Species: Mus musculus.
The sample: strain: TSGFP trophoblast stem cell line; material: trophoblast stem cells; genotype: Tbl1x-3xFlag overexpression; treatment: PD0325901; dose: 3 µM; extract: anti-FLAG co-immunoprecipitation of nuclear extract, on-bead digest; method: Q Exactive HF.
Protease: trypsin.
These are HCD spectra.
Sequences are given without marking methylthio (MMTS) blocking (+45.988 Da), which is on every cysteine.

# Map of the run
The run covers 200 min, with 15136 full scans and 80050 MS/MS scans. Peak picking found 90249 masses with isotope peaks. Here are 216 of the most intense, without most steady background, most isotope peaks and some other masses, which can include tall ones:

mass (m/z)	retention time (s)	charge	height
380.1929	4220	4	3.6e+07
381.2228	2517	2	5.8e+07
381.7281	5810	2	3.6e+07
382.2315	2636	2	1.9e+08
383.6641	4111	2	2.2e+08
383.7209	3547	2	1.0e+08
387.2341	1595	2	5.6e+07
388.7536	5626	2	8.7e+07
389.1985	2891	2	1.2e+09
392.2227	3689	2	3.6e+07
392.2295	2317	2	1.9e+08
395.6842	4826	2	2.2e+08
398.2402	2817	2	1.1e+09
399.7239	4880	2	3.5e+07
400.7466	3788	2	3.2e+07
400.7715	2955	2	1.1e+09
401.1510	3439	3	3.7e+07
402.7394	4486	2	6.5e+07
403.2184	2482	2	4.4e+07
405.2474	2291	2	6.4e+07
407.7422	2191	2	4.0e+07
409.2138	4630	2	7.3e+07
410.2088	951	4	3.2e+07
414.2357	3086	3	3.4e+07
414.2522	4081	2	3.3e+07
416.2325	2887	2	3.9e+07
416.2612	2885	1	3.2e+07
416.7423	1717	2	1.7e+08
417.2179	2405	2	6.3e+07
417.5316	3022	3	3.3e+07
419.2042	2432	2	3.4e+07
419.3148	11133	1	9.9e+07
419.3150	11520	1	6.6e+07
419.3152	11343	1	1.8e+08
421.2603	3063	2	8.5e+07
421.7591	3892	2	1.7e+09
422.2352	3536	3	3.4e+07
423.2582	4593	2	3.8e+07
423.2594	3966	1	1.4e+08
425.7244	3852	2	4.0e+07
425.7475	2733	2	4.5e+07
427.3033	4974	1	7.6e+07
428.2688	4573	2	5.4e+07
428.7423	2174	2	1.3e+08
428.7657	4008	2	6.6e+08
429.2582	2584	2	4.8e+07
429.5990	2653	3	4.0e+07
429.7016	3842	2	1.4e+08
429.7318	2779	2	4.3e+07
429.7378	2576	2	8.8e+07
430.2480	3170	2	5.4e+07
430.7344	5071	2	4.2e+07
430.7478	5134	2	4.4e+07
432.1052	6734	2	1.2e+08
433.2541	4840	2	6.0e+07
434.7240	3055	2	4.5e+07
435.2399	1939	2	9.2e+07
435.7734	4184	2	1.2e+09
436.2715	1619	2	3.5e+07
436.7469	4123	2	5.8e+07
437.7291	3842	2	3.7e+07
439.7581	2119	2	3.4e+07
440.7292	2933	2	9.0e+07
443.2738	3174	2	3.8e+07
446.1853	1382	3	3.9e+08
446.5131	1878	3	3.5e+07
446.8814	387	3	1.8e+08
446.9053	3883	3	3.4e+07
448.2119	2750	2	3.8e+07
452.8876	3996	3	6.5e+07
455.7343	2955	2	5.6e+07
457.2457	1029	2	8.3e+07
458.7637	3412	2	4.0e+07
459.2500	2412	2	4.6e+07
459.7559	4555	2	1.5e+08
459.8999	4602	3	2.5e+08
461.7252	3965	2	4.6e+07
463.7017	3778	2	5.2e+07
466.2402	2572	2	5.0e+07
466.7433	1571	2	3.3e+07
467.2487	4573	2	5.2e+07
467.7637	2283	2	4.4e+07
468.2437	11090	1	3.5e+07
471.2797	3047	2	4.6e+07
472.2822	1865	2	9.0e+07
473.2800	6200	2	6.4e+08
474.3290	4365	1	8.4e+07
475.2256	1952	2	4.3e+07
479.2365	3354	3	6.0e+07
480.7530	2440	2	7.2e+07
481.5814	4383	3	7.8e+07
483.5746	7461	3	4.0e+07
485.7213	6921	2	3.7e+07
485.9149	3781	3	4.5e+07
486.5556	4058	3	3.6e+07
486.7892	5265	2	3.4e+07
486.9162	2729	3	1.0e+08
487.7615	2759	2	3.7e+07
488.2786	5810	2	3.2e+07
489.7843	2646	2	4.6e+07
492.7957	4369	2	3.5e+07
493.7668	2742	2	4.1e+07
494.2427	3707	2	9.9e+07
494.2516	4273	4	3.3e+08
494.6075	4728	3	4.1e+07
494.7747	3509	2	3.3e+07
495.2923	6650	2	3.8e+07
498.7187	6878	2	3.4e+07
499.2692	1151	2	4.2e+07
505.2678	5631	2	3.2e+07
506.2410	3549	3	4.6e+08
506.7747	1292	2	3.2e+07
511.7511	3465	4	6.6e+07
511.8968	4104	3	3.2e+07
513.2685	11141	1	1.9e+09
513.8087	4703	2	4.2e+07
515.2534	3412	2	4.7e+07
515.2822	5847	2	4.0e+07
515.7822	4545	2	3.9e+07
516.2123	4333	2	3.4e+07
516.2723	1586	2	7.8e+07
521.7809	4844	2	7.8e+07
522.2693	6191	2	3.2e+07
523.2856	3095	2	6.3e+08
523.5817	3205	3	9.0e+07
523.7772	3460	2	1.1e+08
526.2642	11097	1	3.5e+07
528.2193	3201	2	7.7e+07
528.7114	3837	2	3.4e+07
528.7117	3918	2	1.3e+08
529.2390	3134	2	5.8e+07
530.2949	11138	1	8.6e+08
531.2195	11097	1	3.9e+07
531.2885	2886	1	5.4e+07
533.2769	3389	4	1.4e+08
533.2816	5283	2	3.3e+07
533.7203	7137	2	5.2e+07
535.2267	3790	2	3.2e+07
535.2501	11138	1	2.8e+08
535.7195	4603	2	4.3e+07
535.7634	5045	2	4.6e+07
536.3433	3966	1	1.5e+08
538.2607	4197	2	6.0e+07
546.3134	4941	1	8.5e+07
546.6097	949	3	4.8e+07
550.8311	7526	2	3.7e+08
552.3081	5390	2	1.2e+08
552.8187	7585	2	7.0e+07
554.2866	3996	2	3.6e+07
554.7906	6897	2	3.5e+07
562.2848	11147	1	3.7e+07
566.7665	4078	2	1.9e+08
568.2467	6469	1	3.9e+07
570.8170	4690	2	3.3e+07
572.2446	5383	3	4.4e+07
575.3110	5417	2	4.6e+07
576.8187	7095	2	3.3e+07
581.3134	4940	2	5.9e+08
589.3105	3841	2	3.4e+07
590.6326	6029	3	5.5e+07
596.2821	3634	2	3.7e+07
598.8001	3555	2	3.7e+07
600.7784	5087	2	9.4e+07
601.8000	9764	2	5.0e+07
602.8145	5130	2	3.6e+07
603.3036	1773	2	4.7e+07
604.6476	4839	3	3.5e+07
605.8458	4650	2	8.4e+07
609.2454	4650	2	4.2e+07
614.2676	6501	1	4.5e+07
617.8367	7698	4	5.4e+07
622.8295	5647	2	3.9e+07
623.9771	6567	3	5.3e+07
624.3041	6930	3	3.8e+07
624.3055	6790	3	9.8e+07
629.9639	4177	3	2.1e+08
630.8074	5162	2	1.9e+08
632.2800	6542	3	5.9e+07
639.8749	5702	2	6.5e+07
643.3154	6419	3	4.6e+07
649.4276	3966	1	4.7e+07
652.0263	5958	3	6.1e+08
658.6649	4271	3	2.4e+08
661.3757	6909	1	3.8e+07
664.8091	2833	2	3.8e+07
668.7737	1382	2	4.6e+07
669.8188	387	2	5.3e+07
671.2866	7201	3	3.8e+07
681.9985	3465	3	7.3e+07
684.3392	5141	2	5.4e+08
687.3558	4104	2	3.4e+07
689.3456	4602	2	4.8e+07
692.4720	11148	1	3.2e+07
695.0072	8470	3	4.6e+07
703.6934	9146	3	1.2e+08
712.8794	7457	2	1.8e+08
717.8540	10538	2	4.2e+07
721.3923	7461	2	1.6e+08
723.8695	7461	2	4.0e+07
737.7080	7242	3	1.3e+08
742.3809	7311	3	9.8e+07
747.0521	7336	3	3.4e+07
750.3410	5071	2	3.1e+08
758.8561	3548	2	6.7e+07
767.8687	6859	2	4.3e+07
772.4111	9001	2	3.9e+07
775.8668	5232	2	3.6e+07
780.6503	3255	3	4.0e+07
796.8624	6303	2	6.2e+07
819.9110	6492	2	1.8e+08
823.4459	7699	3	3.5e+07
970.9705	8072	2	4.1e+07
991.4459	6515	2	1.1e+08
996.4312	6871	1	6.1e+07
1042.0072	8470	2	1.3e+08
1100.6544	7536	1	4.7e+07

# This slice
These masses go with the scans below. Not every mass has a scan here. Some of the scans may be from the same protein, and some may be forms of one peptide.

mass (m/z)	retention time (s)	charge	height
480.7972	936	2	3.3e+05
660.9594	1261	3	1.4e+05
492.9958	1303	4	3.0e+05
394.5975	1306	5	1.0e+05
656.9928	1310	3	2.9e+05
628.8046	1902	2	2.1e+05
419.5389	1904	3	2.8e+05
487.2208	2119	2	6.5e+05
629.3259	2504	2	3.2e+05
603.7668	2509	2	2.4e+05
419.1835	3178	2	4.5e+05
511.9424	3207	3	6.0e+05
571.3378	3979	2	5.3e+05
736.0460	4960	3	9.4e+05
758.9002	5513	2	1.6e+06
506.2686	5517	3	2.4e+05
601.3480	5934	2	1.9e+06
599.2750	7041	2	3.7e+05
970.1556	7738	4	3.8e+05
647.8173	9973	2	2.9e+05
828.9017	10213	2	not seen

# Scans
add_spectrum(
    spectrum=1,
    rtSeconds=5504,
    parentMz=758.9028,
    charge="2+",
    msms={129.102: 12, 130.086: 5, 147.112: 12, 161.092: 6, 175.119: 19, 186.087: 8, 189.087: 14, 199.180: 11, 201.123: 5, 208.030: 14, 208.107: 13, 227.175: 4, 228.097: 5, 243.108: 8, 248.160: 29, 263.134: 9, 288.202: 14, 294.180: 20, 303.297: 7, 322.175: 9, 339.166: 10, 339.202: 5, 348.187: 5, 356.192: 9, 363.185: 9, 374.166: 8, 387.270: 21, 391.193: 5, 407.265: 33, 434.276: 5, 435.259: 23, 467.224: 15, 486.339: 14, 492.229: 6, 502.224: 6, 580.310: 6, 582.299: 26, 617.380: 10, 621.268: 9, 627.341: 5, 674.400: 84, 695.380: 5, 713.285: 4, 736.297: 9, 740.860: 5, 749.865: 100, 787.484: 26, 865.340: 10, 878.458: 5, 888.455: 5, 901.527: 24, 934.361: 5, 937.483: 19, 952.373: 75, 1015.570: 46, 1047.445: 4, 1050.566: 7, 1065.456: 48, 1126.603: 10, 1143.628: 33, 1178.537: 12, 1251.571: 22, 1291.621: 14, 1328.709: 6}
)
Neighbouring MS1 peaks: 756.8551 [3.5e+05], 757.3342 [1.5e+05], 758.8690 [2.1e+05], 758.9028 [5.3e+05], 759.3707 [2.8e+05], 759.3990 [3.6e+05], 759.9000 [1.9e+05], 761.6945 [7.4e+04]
Call: [Gln->pyro-Glu]-QLNQINQLPHSNK (0.90)
Source protein: Bone morphogenetic protein 8B (Bmp8b, P55105)
Labelled peaks: y5 = 582.299; y8 = 937.483; b4 = 467.224; y1-H2O = 129.102; y1 = 147.112; b3 = 339.166; y9 = 1050.566; b5 = 580.310; y3 = 348.187; y6 = 695.380; y1-NH3 = 130.086
Probable co-eluting peptide: QPLLLSEDEEDTK, charge 2, m/z 758.87; its peaks: y2 = 248.160; b3 = 339.202; y3 = 363.185; y4 = 492.229; y5 = 621.268; y6 = 736.297; y7 = 865.340; y8 = 952.373; y9 = 1065.456; y10 = 1178.537; y11 = 1291.621

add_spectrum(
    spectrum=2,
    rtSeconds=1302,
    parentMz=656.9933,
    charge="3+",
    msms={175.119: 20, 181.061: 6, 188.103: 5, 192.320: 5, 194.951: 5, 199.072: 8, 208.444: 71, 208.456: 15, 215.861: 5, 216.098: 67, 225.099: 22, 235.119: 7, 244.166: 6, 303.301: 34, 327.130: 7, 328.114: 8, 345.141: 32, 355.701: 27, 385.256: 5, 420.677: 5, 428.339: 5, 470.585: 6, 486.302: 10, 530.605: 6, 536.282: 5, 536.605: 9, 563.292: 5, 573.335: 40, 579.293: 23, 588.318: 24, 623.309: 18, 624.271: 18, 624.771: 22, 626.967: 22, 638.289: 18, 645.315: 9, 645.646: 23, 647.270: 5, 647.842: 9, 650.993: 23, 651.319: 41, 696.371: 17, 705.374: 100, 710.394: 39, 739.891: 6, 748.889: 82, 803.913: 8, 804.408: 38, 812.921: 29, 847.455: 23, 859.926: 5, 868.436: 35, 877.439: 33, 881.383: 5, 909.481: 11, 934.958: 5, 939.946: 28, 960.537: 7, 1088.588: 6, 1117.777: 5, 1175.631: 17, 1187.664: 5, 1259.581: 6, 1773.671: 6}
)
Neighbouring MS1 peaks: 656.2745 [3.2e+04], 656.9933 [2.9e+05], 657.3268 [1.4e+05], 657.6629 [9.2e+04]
Call: TNEQSPHSQIHHSTPIR (0.99)
Source protein: DNA-binding protein SATB2 (Satb2, Q8VI24)
Labelled peaks: y12^2 = 705.374; y13^2 = 748.889; b2 = 216.098; precursor-NH3^3 = 651.319; y5 = 573.335; y6 = 710.394; y14-NH3^2 = 804.408; y15-H2O^2 = 868.436; y15^2 = 877.439; b3 = 345.141; y14^2 = 812.921; y6^2 = 355.701; y10^2 = 588.318; precursor-H2O^3 = 650.993; y7 = 847.455; int(HS) = 225.099; y1 = 175.119; y16^3 = 623.309; y12-H2O^2 = 696.371; y10 = 1175.631; y4 = 486.302; y11-H2O^2 = 647.842; b3-NH3 = 328.114; b2-NH3 = 199.072; y14-H2O^2 = 803.913; b3-H2O = 327.130; y8 = 960.537; int(PH) = 235.119; b11 = 1259.581; y13-H2O^2 = 739.891; y9 = 1088.588; b8 = 881.383; int(PHSQI) = 563.292; a2 = 188.103; y3 = 385.256

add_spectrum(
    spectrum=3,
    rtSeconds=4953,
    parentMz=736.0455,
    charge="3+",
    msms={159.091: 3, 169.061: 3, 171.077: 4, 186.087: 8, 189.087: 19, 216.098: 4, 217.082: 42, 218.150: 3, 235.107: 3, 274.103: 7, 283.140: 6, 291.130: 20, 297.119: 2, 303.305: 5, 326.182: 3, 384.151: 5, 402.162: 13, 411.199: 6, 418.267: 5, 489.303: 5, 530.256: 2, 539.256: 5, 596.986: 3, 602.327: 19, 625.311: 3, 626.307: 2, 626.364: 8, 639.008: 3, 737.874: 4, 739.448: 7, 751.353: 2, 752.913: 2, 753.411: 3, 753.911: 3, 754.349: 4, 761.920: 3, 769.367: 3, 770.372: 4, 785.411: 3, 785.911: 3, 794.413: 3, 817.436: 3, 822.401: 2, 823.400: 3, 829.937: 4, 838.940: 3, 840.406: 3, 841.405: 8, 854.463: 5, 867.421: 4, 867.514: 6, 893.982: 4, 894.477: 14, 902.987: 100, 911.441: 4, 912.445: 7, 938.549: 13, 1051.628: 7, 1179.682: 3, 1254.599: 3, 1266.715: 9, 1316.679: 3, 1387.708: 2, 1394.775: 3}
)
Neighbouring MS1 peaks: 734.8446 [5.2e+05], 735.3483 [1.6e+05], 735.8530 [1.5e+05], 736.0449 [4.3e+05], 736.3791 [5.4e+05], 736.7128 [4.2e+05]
Call: unknown

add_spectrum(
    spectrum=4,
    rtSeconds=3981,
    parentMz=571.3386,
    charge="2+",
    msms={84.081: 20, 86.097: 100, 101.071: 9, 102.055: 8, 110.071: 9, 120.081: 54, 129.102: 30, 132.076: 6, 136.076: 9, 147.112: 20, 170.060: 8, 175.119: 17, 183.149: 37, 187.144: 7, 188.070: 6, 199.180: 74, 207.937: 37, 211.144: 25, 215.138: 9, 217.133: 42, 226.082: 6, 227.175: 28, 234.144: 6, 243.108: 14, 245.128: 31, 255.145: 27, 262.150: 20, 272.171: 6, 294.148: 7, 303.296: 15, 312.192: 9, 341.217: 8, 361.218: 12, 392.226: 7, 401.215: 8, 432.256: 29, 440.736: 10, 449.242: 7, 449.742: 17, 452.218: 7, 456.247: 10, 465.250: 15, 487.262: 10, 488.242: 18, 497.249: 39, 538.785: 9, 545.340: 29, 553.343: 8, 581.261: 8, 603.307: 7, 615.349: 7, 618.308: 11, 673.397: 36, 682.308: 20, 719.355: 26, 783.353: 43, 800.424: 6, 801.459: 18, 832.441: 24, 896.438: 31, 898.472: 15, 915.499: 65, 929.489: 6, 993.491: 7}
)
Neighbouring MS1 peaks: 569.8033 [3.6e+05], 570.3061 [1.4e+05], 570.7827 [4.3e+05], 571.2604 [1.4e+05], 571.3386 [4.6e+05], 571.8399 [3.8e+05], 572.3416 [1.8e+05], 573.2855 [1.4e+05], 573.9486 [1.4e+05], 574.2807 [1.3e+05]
Call: LINQQIAVSR (0.99)
Source protein: DNA-binding protein SATB2 (Satb2, Q8VI24)
Labelled peaks: imm L/I = 86.097; a2 = 199.180; y8 = 915.499; y6 = 673.397; y4 = 432.256; y5 = 545.340; b2 = 227.175; y2 = 262.150; y7 = 801.459; y8-NH3^2 = 449.742; y1 = 175.119; y8-NH3 = 898.472; int(NQ) = 243.108; y3 = 361.218; imm Q = 101.071; b3 = 341.217; y7-H2O^2 = 392.226

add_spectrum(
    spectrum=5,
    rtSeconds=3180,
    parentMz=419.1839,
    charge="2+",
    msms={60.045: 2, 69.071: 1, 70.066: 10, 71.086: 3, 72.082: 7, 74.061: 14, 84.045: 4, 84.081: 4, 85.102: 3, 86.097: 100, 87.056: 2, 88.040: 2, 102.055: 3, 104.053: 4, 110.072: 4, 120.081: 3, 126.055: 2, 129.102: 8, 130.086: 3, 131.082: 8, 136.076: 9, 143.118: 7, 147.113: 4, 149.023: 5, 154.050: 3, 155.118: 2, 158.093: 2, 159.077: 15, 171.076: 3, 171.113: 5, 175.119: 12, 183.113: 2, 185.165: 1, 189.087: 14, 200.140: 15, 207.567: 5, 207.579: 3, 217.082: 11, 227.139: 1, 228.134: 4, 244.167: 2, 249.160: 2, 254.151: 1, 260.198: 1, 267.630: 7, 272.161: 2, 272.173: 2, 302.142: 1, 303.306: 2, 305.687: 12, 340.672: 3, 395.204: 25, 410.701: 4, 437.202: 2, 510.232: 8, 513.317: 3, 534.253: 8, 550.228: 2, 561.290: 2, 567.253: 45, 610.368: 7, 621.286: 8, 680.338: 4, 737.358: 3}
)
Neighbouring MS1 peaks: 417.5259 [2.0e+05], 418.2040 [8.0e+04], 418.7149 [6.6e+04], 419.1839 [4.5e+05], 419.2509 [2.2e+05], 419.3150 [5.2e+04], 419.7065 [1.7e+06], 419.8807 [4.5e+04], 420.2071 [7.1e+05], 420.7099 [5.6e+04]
Call: SESPCLR (0.90)
Source protein: DNA-binding protein SATB2 (Satb2, Q8VI24)
Labelled peaks: imm L/I = 86.097; a2 = 189.087; y1 = 175.119; b2 = 217.082; imm P = 70.066; y4 = 534.253; y5 = 621.286; y4^2 = 267.630; imm E-H2O = 84.045; imm E = 102.055; a1 = 60.045; y3 = 437.202; y1-NH3 = 158.093; y5-H2O^2 = 302.142

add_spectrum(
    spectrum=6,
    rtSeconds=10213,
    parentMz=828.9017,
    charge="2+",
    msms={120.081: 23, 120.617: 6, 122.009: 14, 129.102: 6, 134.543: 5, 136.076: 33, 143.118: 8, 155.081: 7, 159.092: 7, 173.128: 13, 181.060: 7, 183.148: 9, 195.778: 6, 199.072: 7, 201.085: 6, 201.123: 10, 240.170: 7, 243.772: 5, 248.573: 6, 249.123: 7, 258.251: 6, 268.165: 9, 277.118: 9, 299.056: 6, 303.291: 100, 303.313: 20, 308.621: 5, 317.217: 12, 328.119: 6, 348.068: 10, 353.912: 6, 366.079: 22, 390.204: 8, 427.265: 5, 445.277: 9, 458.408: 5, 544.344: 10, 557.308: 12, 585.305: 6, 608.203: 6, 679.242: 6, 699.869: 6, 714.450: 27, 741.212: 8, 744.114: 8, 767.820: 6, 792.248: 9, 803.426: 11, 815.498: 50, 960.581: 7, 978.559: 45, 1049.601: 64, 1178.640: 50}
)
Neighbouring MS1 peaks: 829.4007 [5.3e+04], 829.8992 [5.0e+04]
Call: ESCLEAYTGIVQGLK (0.99)
Source protein: Importin subunit beta-1 (Kpnb1, P70168)
Labelled peaks: y10 = 1049.601; y8 = 815.498; y11 = 1178.640; y9 = 978.559; imm Y = 136.076; y7 = 714.450; b3 = 366.079; y3 = 317.217; y5 = 544.344; b3-H2O = 348.068; y4 = 445.277; b2-H2O = 199.072; y1-H2O = 129.102; int(EA) = 201.085; b6 = 679.242; b5 = 608.203; y4-H2O = 427.265

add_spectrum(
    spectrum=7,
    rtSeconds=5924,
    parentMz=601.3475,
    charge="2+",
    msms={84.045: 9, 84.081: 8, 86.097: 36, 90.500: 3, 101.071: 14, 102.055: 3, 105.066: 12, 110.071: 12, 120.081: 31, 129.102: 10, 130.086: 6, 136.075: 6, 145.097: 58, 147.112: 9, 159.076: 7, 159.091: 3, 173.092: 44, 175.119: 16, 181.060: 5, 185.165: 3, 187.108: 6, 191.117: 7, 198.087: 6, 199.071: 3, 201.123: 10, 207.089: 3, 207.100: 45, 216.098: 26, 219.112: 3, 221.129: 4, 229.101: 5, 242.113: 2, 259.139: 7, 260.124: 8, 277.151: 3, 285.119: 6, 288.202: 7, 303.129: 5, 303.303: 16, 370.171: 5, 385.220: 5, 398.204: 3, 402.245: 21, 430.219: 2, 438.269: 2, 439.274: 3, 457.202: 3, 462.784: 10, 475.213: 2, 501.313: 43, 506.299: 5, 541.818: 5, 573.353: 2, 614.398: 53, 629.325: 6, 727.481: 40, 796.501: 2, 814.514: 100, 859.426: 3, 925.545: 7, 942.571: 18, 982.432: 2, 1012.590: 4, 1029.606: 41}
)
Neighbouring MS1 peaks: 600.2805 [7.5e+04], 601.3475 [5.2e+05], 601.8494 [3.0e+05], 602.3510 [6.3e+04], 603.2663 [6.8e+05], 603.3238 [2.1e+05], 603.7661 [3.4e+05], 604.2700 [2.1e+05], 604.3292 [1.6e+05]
Call: TASQSLLVNLR (0.99)
Source protein: DNA-binding protein SATB2 (Satb2, Q8VI24) (or a close relative)
Labelled peaks: y7 = 814.514; a2 = 145.097; y5 = 614.398; b2 = 173.092; y4 = 501.313; y9 = 1029.606; y6 = 727.481; imm L/I = 86.097; int(SQ) = 216.098; y3 = 402.245; y8 = 942.571; y1 = 175.119; imm Q = 101.071; y8-H2O^2 = 462.784; int(SL) = 201.123; imm Q-NH3 = 84.045; b3 = 260.124; y2 = 288.202; int(AS) = 159.076; y8-NH3 = 925.545; int(SQ-H2O) = 198.087; int(SQS-H2O) = 285.119; b4-H2O = 370.171; int(SQS) = 303.129; y10-H2O^2 = 541.818; y9-H2O^2 = 506.299; y3-NH3 = 385.220; b5-H2O = 457.202; y7-H2O = 796.501; b5 = 475.213; b3-H2O = 242.113

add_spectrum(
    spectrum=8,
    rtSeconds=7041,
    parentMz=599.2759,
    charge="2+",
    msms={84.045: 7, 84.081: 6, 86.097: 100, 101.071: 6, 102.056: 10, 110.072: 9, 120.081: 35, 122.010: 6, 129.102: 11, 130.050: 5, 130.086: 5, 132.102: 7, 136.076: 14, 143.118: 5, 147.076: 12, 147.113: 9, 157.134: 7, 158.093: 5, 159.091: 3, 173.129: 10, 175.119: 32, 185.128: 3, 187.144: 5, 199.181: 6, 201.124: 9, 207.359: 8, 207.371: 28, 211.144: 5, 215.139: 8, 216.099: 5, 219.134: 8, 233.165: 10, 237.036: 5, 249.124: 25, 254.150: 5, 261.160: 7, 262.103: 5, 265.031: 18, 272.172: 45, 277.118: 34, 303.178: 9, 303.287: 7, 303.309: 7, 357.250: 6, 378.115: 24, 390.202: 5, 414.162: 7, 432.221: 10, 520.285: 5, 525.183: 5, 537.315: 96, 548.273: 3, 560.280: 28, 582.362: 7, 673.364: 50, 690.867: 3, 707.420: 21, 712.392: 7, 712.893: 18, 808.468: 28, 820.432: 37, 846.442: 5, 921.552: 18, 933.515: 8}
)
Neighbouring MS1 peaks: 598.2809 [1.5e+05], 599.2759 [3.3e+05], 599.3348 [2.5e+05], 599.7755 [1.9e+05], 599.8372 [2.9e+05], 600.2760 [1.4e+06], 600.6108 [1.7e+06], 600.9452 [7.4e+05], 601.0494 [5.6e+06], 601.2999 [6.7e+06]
Call: CDLFIQEGAR (0.99)
Source protein: Cytokine-like nuclear factor N-PAC (Glyr1, D3YYT1)
Labelled peaks: imm L/I = 86.097; y6 = 673.364; y7 = 820.432; imm F = 120.081; y1 = 175.119; y5 = 560.280; b3 = 378.115; b2 = 265.031; y4 = 432.221; imm E = 102.056; y3 = 303.178; y8 = 933.515; imm E-H2O = 84.045; imm Q = 101.071; a1 = 122.010; a2 = 237.036; b4 = 525.183; y1-NH3 = 158.093

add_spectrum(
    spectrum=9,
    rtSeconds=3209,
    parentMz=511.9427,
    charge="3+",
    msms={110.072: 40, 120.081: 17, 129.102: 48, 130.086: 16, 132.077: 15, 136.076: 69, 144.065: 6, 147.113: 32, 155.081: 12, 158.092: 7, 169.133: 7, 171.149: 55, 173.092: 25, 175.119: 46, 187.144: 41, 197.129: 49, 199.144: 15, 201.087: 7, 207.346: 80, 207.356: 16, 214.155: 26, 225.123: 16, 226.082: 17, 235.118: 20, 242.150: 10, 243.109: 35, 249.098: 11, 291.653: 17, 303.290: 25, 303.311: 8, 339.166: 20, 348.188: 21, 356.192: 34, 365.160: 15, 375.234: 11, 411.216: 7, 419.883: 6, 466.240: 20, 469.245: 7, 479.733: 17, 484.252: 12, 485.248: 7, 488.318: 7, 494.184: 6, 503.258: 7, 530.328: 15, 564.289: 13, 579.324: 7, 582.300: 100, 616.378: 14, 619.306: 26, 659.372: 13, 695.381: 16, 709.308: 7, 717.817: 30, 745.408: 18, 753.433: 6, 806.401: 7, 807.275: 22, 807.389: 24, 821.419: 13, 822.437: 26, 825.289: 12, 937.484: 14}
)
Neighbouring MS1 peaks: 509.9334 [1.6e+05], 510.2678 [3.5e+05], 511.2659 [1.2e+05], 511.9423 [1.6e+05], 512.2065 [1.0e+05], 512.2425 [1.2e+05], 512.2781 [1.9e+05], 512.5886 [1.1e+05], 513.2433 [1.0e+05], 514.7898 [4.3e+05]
Against scan 1, this peptide measures about 17.02 Da heavier. Shared peaks include scan 1's y1, y3, y5, y6 and y8.
Call: QLNQINQLPHSNK (0.99)
Source protein: Bone morphogenetic protein 8B (Bmp8b, P55105)
Labelled peaks: y5 = 582.300; y1-H2O = 129.102; imm H = 110.072; b3 = 356.192; y1 = 147.113; a2 = 214.155; y3 = 348.188; b3-NH3 = 339.166; b4-H2O = 466.240; y5^2 = 291.653; y6 = 695.381; y1-NH3 = 130.086; b2-NH3 = 225.123; y8 = 937.484; b7-H2O = 821.419; y5-H2O = 564.289; b4 = 484.252; b2 = 242.150; y4 = 485.248; y8^2 = 469.245; b5-H2O = 579.324

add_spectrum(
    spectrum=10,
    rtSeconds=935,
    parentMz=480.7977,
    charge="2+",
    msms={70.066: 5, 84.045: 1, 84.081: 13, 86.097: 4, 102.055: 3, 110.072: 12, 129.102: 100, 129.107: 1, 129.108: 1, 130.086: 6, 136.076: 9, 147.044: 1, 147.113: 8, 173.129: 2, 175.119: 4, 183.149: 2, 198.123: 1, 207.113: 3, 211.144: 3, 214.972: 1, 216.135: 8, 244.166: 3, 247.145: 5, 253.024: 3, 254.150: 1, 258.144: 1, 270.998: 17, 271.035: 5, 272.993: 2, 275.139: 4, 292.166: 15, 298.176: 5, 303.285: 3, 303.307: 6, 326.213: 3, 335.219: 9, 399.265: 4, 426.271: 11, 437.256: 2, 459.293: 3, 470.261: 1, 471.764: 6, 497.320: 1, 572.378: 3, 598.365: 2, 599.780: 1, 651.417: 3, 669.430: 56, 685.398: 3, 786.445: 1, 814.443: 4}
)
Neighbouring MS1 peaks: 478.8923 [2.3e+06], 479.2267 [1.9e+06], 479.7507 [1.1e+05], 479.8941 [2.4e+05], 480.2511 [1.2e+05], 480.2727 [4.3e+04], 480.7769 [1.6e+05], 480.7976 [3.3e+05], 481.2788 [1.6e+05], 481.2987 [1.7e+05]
Call: YKPLSKPK (0.98)
Source protein: Uncharacterized protein C9orf85 homolog (Q9CQ90)
Labelled peaks: y1-H2O = 129.102; y6 = 669.430; b2 = 292.166; imm K-NH3 = 84.081; int(KPLS) = 426.271; y6^2 = 335.219; imm Y = 136.076; y1 = 147.113; y1-NH3 = 130.086; imm P = 70.066; int(PLS) = 298.176; b2-NH3 = 275.139; y7^2 = 399.265; imm L/I = 86.097; y2 = 244.166; y4 = 459.293; y5 = 572.378; y6-H2O^2 = 326.213; y6-H2O = 651.417
Probable co-eluting peptide: RQVLTSEK, charge 2, m/z 480.78; its peaks: b4 = 497.320; b5 = 598.365; b6 = 685.398; b7 = 814.443

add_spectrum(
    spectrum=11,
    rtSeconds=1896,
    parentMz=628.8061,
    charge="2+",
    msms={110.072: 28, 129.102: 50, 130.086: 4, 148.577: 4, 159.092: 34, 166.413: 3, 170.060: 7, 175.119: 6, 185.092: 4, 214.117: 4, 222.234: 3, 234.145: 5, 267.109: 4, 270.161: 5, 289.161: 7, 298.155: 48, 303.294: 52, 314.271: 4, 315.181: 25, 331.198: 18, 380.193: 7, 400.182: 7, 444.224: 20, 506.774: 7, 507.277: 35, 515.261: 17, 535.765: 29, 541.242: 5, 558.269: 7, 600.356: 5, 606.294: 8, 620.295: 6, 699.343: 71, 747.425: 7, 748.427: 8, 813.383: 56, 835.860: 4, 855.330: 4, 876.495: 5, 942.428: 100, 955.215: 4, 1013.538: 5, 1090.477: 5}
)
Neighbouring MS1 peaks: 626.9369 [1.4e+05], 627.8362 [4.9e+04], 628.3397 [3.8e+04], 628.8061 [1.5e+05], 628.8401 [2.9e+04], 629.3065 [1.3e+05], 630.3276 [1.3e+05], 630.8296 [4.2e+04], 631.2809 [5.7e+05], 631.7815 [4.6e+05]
Call: WKENPSPENR (0.99)
Source protein: DNA-binding protein SATB2 (Satb2, Q8VI24)
Labelled peaks: y8 = 942.428; y6 = 699.343; y7 = 813.383; b2-NH3 = 298.155; imm W = 159.092; y9^2 = 535.765; b2 = 315.181; b3 = 444.224; y4 = 515.261; y2 = 289.161; b4 = 558.269; y1 = 175.119; precursor-NH3^2 = 620.295; b4-NH3 = 541.242; int(PS) = 185.092

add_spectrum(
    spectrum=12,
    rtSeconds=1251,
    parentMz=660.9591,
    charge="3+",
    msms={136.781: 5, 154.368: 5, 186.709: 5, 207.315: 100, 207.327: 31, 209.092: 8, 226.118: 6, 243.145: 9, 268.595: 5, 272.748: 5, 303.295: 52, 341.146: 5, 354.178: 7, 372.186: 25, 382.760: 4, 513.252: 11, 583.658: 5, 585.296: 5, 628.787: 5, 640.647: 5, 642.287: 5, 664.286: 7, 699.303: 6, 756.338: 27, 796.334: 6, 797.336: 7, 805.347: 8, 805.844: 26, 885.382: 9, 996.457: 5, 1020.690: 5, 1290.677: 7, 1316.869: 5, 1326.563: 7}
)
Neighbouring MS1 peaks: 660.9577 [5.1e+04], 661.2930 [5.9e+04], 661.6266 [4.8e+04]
Call: NKEPDAPENTENEGSGHR (0.90)
Source protein: Uncharacterized protein C9orf85 homolog (Q9CQ90)
Labelled peaks: y7 = 756.338; b3 = 372.186; y5 = 513.252; y8 = 885.382; b2 = 243.145; y15^2 = 805.347; y12 = 1326.563; b3-H2O = 354.178; b2-NH3 = 226.118; y15-H2O^2 = 796.334; y13^2 = 699.303; int(PEN) = 341.146

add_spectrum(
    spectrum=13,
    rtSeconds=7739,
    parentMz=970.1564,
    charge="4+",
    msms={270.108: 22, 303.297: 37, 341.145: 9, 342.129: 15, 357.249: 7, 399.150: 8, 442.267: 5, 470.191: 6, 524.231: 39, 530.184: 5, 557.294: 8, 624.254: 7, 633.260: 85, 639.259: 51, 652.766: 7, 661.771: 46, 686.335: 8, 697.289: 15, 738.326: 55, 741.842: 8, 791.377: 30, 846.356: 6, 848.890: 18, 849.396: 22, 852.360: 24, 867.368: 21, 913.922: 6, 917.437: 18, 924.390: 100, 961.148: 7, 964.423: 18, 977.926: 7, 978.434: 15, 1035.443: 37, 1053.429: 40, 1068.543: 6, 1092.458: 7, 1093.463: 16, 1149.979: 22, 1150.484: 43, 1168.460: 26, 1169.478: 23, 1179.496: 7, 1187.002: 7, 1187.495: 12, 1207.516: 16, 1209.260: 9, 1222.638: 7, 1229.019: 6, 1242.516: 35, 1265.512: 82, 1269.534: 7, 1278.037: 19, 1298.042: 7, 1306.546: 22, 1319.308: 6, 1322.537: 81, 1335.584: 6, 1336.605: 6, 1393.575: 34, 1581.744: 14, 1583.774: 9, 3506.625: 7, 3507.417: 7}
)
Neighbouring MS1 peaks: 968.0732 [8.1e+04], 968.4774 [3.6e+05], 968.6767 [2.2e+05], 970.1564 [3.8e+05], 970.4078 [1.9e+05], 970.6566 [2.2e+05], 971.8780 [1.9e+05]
Call: KVDVDEYDENKFVDEEDGGDGQAGPDEGEVDSCLR via the M+1 peak (0.99)
Source protein: Actin-related protein 2/3 complex subunit 5 (Arpc5, Q9CPW4)
Labelled peaks: y8 = 924.390; y11^2 = 633.260; y11 = 1265.512; y12 = 1322.537; y6 = 738.326; y5 = 639.259; y12^2 = 661.771; b20^2 13C = 1150.484; y9 = 1053.429; y4 = 524.231; b17^2 = 1035.443; b22^2 = 1242.516; y13 = 1393.575; b13^2 = 791.377; y10 = 1168.460; b23^3 = 852.360; b21-H2O^2 = 1169.478; b7 = 849.396; b20^2 = 1149.979; int(GPD) = 270.108; b24^2 = 1306.546; y7 = 867.368; b23^2 = 1278.037; b14^2 = 848.890; b8 = 964.423; b9 = 1093.463; b10 = 1207.516; int(PDE) = 342.129; y13^2 = 697.289; b16^2 13C = 978.434; b13 = 1581.744; int(AGPD) = 341.145; int(GPDE) = 399.150; b12^2 = 741.842; b5 = 557.294; b6 = 686.335; b23-NH3^2 = 1269.534; b24-NH3^2 = 1298.042; b19^2 = 1092.458; y12-H2O^2 = 652.766; b16^2 = 977.926; y11-H2O^2 = 624.254; b4 = 442.267

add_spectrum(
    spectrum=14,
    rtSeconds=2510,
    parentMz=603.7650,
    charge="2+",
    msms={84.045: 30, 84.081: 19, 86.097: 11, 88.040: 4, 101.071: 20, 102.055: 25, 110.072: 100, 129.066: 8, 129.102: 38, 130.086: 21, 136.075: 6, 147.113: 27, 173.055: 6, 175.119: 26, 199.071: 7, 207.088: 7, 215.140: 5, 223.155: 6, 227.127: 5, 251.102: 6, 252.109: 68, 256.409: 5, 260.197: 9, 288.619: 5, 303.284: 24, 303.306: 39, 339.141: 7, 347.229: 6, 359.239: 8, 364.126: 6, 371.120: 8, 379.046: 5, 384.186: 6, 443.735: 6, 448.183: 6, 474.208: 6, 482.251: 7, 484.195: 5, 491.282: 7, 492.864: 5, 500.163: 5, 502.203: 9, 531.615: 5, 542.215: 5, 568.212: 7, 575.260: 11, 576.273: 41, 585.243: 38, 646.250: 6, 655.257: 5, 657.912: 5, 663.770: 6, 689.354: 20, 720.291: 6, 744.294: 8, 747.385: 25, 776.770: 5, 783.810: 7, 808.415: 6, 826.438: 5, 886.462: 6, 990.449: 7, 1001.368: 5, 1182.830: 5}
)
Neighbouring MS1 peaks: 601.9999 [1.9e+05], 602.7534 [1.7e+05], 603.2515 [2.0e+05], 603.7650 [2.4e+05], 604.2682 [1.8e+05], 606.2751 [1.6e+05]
Call: unknown

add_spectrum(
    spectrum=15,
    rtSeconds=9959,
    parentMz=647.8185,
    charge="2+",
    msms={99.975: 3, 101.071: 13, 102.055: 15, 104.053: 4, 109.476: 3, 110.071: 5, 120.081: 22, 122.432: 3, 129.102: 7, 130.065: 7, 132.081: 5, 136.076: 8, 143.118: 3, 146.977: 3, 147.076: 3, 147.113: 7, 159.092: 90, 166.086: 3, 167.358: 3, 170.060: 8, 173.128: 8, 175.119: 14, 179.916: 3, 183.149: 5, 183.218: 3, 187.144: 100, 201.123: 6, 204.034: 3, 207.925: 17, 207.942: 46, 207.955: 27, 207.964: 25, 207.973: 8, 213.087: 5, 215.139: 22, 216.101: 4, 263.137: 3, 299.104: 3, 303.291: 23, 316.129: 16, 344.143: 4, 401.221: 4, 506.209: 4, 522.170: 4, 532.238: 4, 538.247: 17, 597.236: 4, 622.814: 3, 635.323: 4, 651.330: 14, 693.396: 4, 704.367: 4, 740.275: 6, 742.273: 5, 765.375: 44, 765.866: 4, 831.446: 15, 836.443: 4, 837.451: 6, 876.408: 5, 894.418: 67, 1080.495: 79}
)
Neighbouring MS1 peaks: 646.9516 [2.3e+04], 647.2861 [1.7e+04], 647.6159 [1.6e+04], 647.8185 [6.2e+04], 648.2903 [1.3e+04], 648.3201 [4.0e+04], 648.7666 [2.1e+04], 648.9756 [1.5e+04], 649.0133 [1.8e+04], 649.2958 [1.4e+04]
Call: TLWENLCTIR (0.99)
Source protein: DNA-binding protein SATB2 (Satb2, Q8VI24)
Labelled peaks: a2 = 187.144; imm W = 159.092; y8 = 1080.495; y7 = 894.418; y6 = 765.375; b2 = 215.139; y4 = 538.247; int(WE) = 316.129; imm E = 102.055; y5 = 651.330; y1 = 175.119; y7-H2O = 876.408; b3 = 401.221; y8-NH3^2 = 532.238

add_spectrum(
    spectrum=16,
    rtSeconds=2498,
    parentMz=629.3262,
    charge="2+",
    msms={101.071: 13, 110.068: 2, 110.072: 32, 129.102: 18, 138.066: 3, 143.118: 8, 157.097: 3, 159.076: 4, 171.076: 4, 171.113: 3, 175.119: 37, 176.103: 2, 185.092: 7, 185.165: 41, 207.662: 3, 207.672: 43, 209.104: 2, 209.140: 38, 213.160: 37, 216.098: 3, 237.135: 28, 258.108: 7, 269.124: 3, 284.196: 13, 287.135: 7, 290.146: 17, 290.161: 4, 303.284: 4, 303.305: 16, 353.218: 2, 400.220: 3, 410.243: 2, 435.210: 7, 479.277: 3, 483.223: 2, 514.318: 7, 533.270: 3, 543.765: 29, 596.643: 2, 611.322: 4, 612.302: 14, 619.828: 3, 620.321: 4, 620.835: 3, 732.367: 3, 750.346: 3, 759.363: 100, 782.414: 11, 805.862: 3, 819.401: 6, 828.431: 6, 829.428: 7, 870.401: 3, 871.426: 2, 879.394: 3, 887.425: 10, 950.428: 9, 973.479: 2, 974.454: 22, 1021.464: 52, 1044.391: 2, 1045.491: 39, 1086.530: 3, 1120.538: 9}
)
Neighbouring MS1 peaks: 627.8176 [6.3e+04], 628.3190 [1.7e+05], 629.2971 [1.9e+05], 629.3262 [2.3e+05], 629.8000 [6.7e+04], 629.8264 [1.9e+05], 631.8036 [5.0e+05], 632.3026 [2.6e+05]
Call: LVASQPETAGER (0.99)
Source protein: UPF3 regulator of nonsense transcripts homolog A (Yeast) (Upf3a, Q3ULJ3)
Labelled peaks: y7 = 759.363; a2 = 185.165; y10 = 1045.491; b2 = 213.160; y1 = 175.119; y9 = 974.454; imm Q = 101.071; b3 = 284.196; y8 = 887.425; int(VA-CO) = 143.118; int(AGE) = 258.108; y8-H2O^2 = 435.210; y2-NH3 = 287.135; int(AS) = 159.076; precursor-H2O^2 = 620.321; int(VA) = 171.113; y8-NH3 = 870.401; y5 = 533.270; int(SQ) = 216.098; b4-H2O = 353.218

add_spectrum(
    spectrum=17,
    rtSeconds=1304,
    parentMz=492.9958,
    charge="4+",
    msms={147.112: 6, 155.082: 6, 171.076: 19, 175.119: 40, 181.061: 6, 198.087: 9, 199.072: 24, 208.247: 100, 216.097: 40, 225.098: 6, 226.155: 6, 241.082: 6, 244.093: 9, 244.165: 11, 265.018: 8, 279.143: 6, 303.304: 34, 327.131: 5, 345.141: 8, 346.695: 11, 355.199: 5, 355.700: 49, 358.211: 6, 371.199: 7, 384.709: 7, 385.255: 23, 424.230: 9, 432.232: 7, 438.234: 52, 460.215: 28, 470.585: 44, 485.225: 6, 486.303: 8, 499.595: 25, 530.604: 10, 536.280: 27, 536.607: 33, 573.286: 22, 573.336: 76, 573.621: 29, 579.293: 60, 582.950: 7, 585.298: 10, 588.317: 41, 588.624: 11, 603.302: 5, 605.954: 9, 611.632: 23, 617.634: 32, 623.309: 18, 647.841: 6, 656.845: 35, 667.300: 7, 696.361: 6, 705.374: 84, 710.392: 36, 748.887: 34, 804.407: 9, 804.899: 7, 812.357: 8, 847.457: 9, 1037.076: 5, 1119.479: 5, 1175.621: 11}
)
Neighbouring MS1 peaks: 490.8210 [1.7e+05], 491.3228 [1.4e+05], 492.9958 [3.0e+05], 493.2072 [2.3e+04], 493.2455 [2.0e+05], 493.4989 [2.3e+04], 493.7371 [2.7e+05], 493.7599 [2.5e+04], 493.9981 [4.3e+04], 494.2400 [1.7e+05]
Same neutral mass as scan 2, at another charge and at about the same time. Recurring here: scan 2's y6, y6^2, y7, y10, y10^2, y12^2, y13^2 and y16^3.
Call: TNEQSPHSQIHHSTPIR (0.99)
Source protein: DNA-binding protein SATB2 (Satb2, Q8VI24)
Labelled peaks: y12^2 = 705.374; y5 = 573.336; y11^3 = 438.234; y6^2 = 355.700; y12^3 = 470.585; y10^2 = 588.317; y1 = 175.119; b2 = 216.097; y6 = 710.392; y11^2 = 656.845; y13^2 = 748.887; y13^3 = 499.595; b2-NH3 = 199.072; y3 = 385.255; y16^3 = 623.309; y6-H2O^2 = 346.695; y10 = 1175.621; y15^3 = 585.298; int(NE) = 244.093; y7 = 847.457; y14-NH3^2 = 804.407; b2-H2O = 198.087; y7^2 = 424.230; b3 = 345.141; y4 = 486.303; int(HS) = 225.098; y12-H2O^2 = 696.361; y11-H2O^2 = 647.841; b3-H2O = 327.131

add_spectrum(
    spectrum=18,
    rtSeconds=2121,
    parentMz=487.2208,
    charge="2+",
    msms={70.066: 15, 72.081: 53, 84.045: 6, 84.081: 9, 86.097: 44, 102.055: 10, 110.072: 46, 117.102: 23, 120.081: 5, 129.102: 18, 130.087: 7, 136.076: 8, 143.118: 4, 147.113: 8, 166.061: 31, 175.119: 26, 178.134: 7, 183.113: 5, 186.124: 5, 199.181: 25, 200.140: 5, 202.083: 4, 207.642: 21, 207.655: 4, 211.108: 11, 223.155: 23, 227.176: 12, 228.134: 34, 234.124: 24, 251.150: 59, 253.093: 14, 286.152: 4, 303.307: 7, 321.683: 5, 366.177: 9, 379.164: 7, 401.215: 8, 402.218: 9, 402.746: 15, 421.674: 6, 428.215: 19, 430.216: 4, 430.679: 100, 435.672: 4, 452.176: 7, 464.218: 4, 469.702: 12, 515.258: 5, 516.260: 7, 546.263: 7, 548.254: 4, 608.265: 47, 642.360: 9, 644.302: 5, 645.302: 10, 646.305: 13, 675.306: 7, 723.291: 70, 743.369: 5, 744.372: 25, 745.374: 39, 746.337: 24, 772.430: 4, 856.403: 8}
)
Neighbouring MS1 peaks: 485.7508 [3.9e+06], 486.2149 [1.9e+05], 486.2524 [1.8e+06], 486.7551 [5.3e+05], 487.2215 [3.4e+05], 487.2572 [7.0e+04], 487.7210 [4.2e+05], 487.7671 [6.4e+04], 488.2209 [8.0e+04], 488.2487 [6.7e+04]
Call: LHDGVCQR (0.99)
Source protein: Uncharacterized protein C9orf85 homolog (Q9CQ90)
Labelled peaks: y7^2 = 430.679; y6 = 723.291; b2 = 251.150; imm V = 72.081; y5 = 608.265; imm H = 110.072; imm L/I = 86.097; y1 = 175.119; a2 = 223.155; int(HD) = 253.093; b3 = 366.177; y3 = 452.176; y7-H2O^2 = 421.674; imm Q-NH3 = 84.045; y2-NH3 = 286.152
Probable co-eluting peptide: VQVENPER, charge 2, m/z 485.75; its peaks: b2 = 228.134; y3 = 401.215; y4 = 515.258; y5 = 644.302; y6 = 743.369

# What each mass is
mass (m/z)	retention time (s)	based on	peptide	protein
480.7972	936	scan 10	YKPLSKPK	Uncharacterized protein C9orf85 homolog (Q9CQ90)
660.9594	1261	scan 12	NKEPDAPENTENEGSGHR	Uncharacterized protein C9orf85 homolog (Q9CQ90)
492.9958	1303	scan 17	TNEQSPHSQIHHSTPIR	Satb2
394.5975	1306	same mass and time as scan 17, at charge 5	TNEQSPHSQIHHSTPIR	Satb2
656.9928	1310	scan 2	TNEQSPHSQIHHSTPIR	Satb2
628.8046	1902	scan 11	WKENPSPENR	Satb2
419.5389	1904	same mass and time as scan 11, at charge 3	WKENPSPENR	Satb2
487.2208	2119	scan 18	LHDGVCQR	Uncharacterized protein C9orf85 homolog (Q9CQ90)
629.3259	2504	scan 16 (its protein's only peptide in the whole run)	LVASQPETAGER	Upf3a (rests on one peptide)
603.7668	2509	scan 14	unknown	-
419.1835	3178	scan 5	SESPCLR	Satb2
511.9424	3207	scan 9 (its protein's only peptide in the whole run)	QLNQINQLPHSNK	Bmp8b (rests on one peptide)
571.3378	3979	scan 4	LINQQIAVSR	Satb2
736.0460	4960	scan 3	unknown	-
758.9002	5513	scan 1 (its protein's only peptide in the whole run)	[Gln->pyro-Glu]-QLNQINQLPHSNK	Bmp8b (rests on one peptide)
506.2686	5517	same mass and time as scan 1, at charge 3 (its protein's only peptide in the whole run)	[Gln->pyro-Glu]-QLNQINQLPHSNK	Bmp8b (rests on one peptide)
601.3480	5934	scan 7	TASQSLLVNLR	Satb2 (or a close relative)
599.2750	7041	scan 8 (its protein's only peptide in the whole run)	CDLFIQEGAR	Glyr1 (rests on one peptide)
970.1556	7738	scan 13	KVDVDEYDENKFVDEEDGGDGQAGPDEGEVDSCLR via the M+1 peak	Arpc5
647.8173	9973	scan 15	TLWENLCTIR	Satb2
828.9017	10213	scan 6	ESCLEAYTGIVQGLK	Kpnb1

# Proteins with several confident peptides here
- Scans 2, 4, 5, 7, 11, 15 and 17: 6 peptides of DNA-binding protein SATB2 (Satb2, Q8VI24). These scans cover residues 5-11, 267-283, 316-325, 406-416 and 523-542 of its 733 residues. 1 of the peptides could also come from a close relative.
- Scans 10, 12 and 18: 3 peptides of Uncharacterized protein C9orf85 homolog (Q9CQ90). These scans cover residues 40-47, 61-68 and 110-127 of its 155 residues.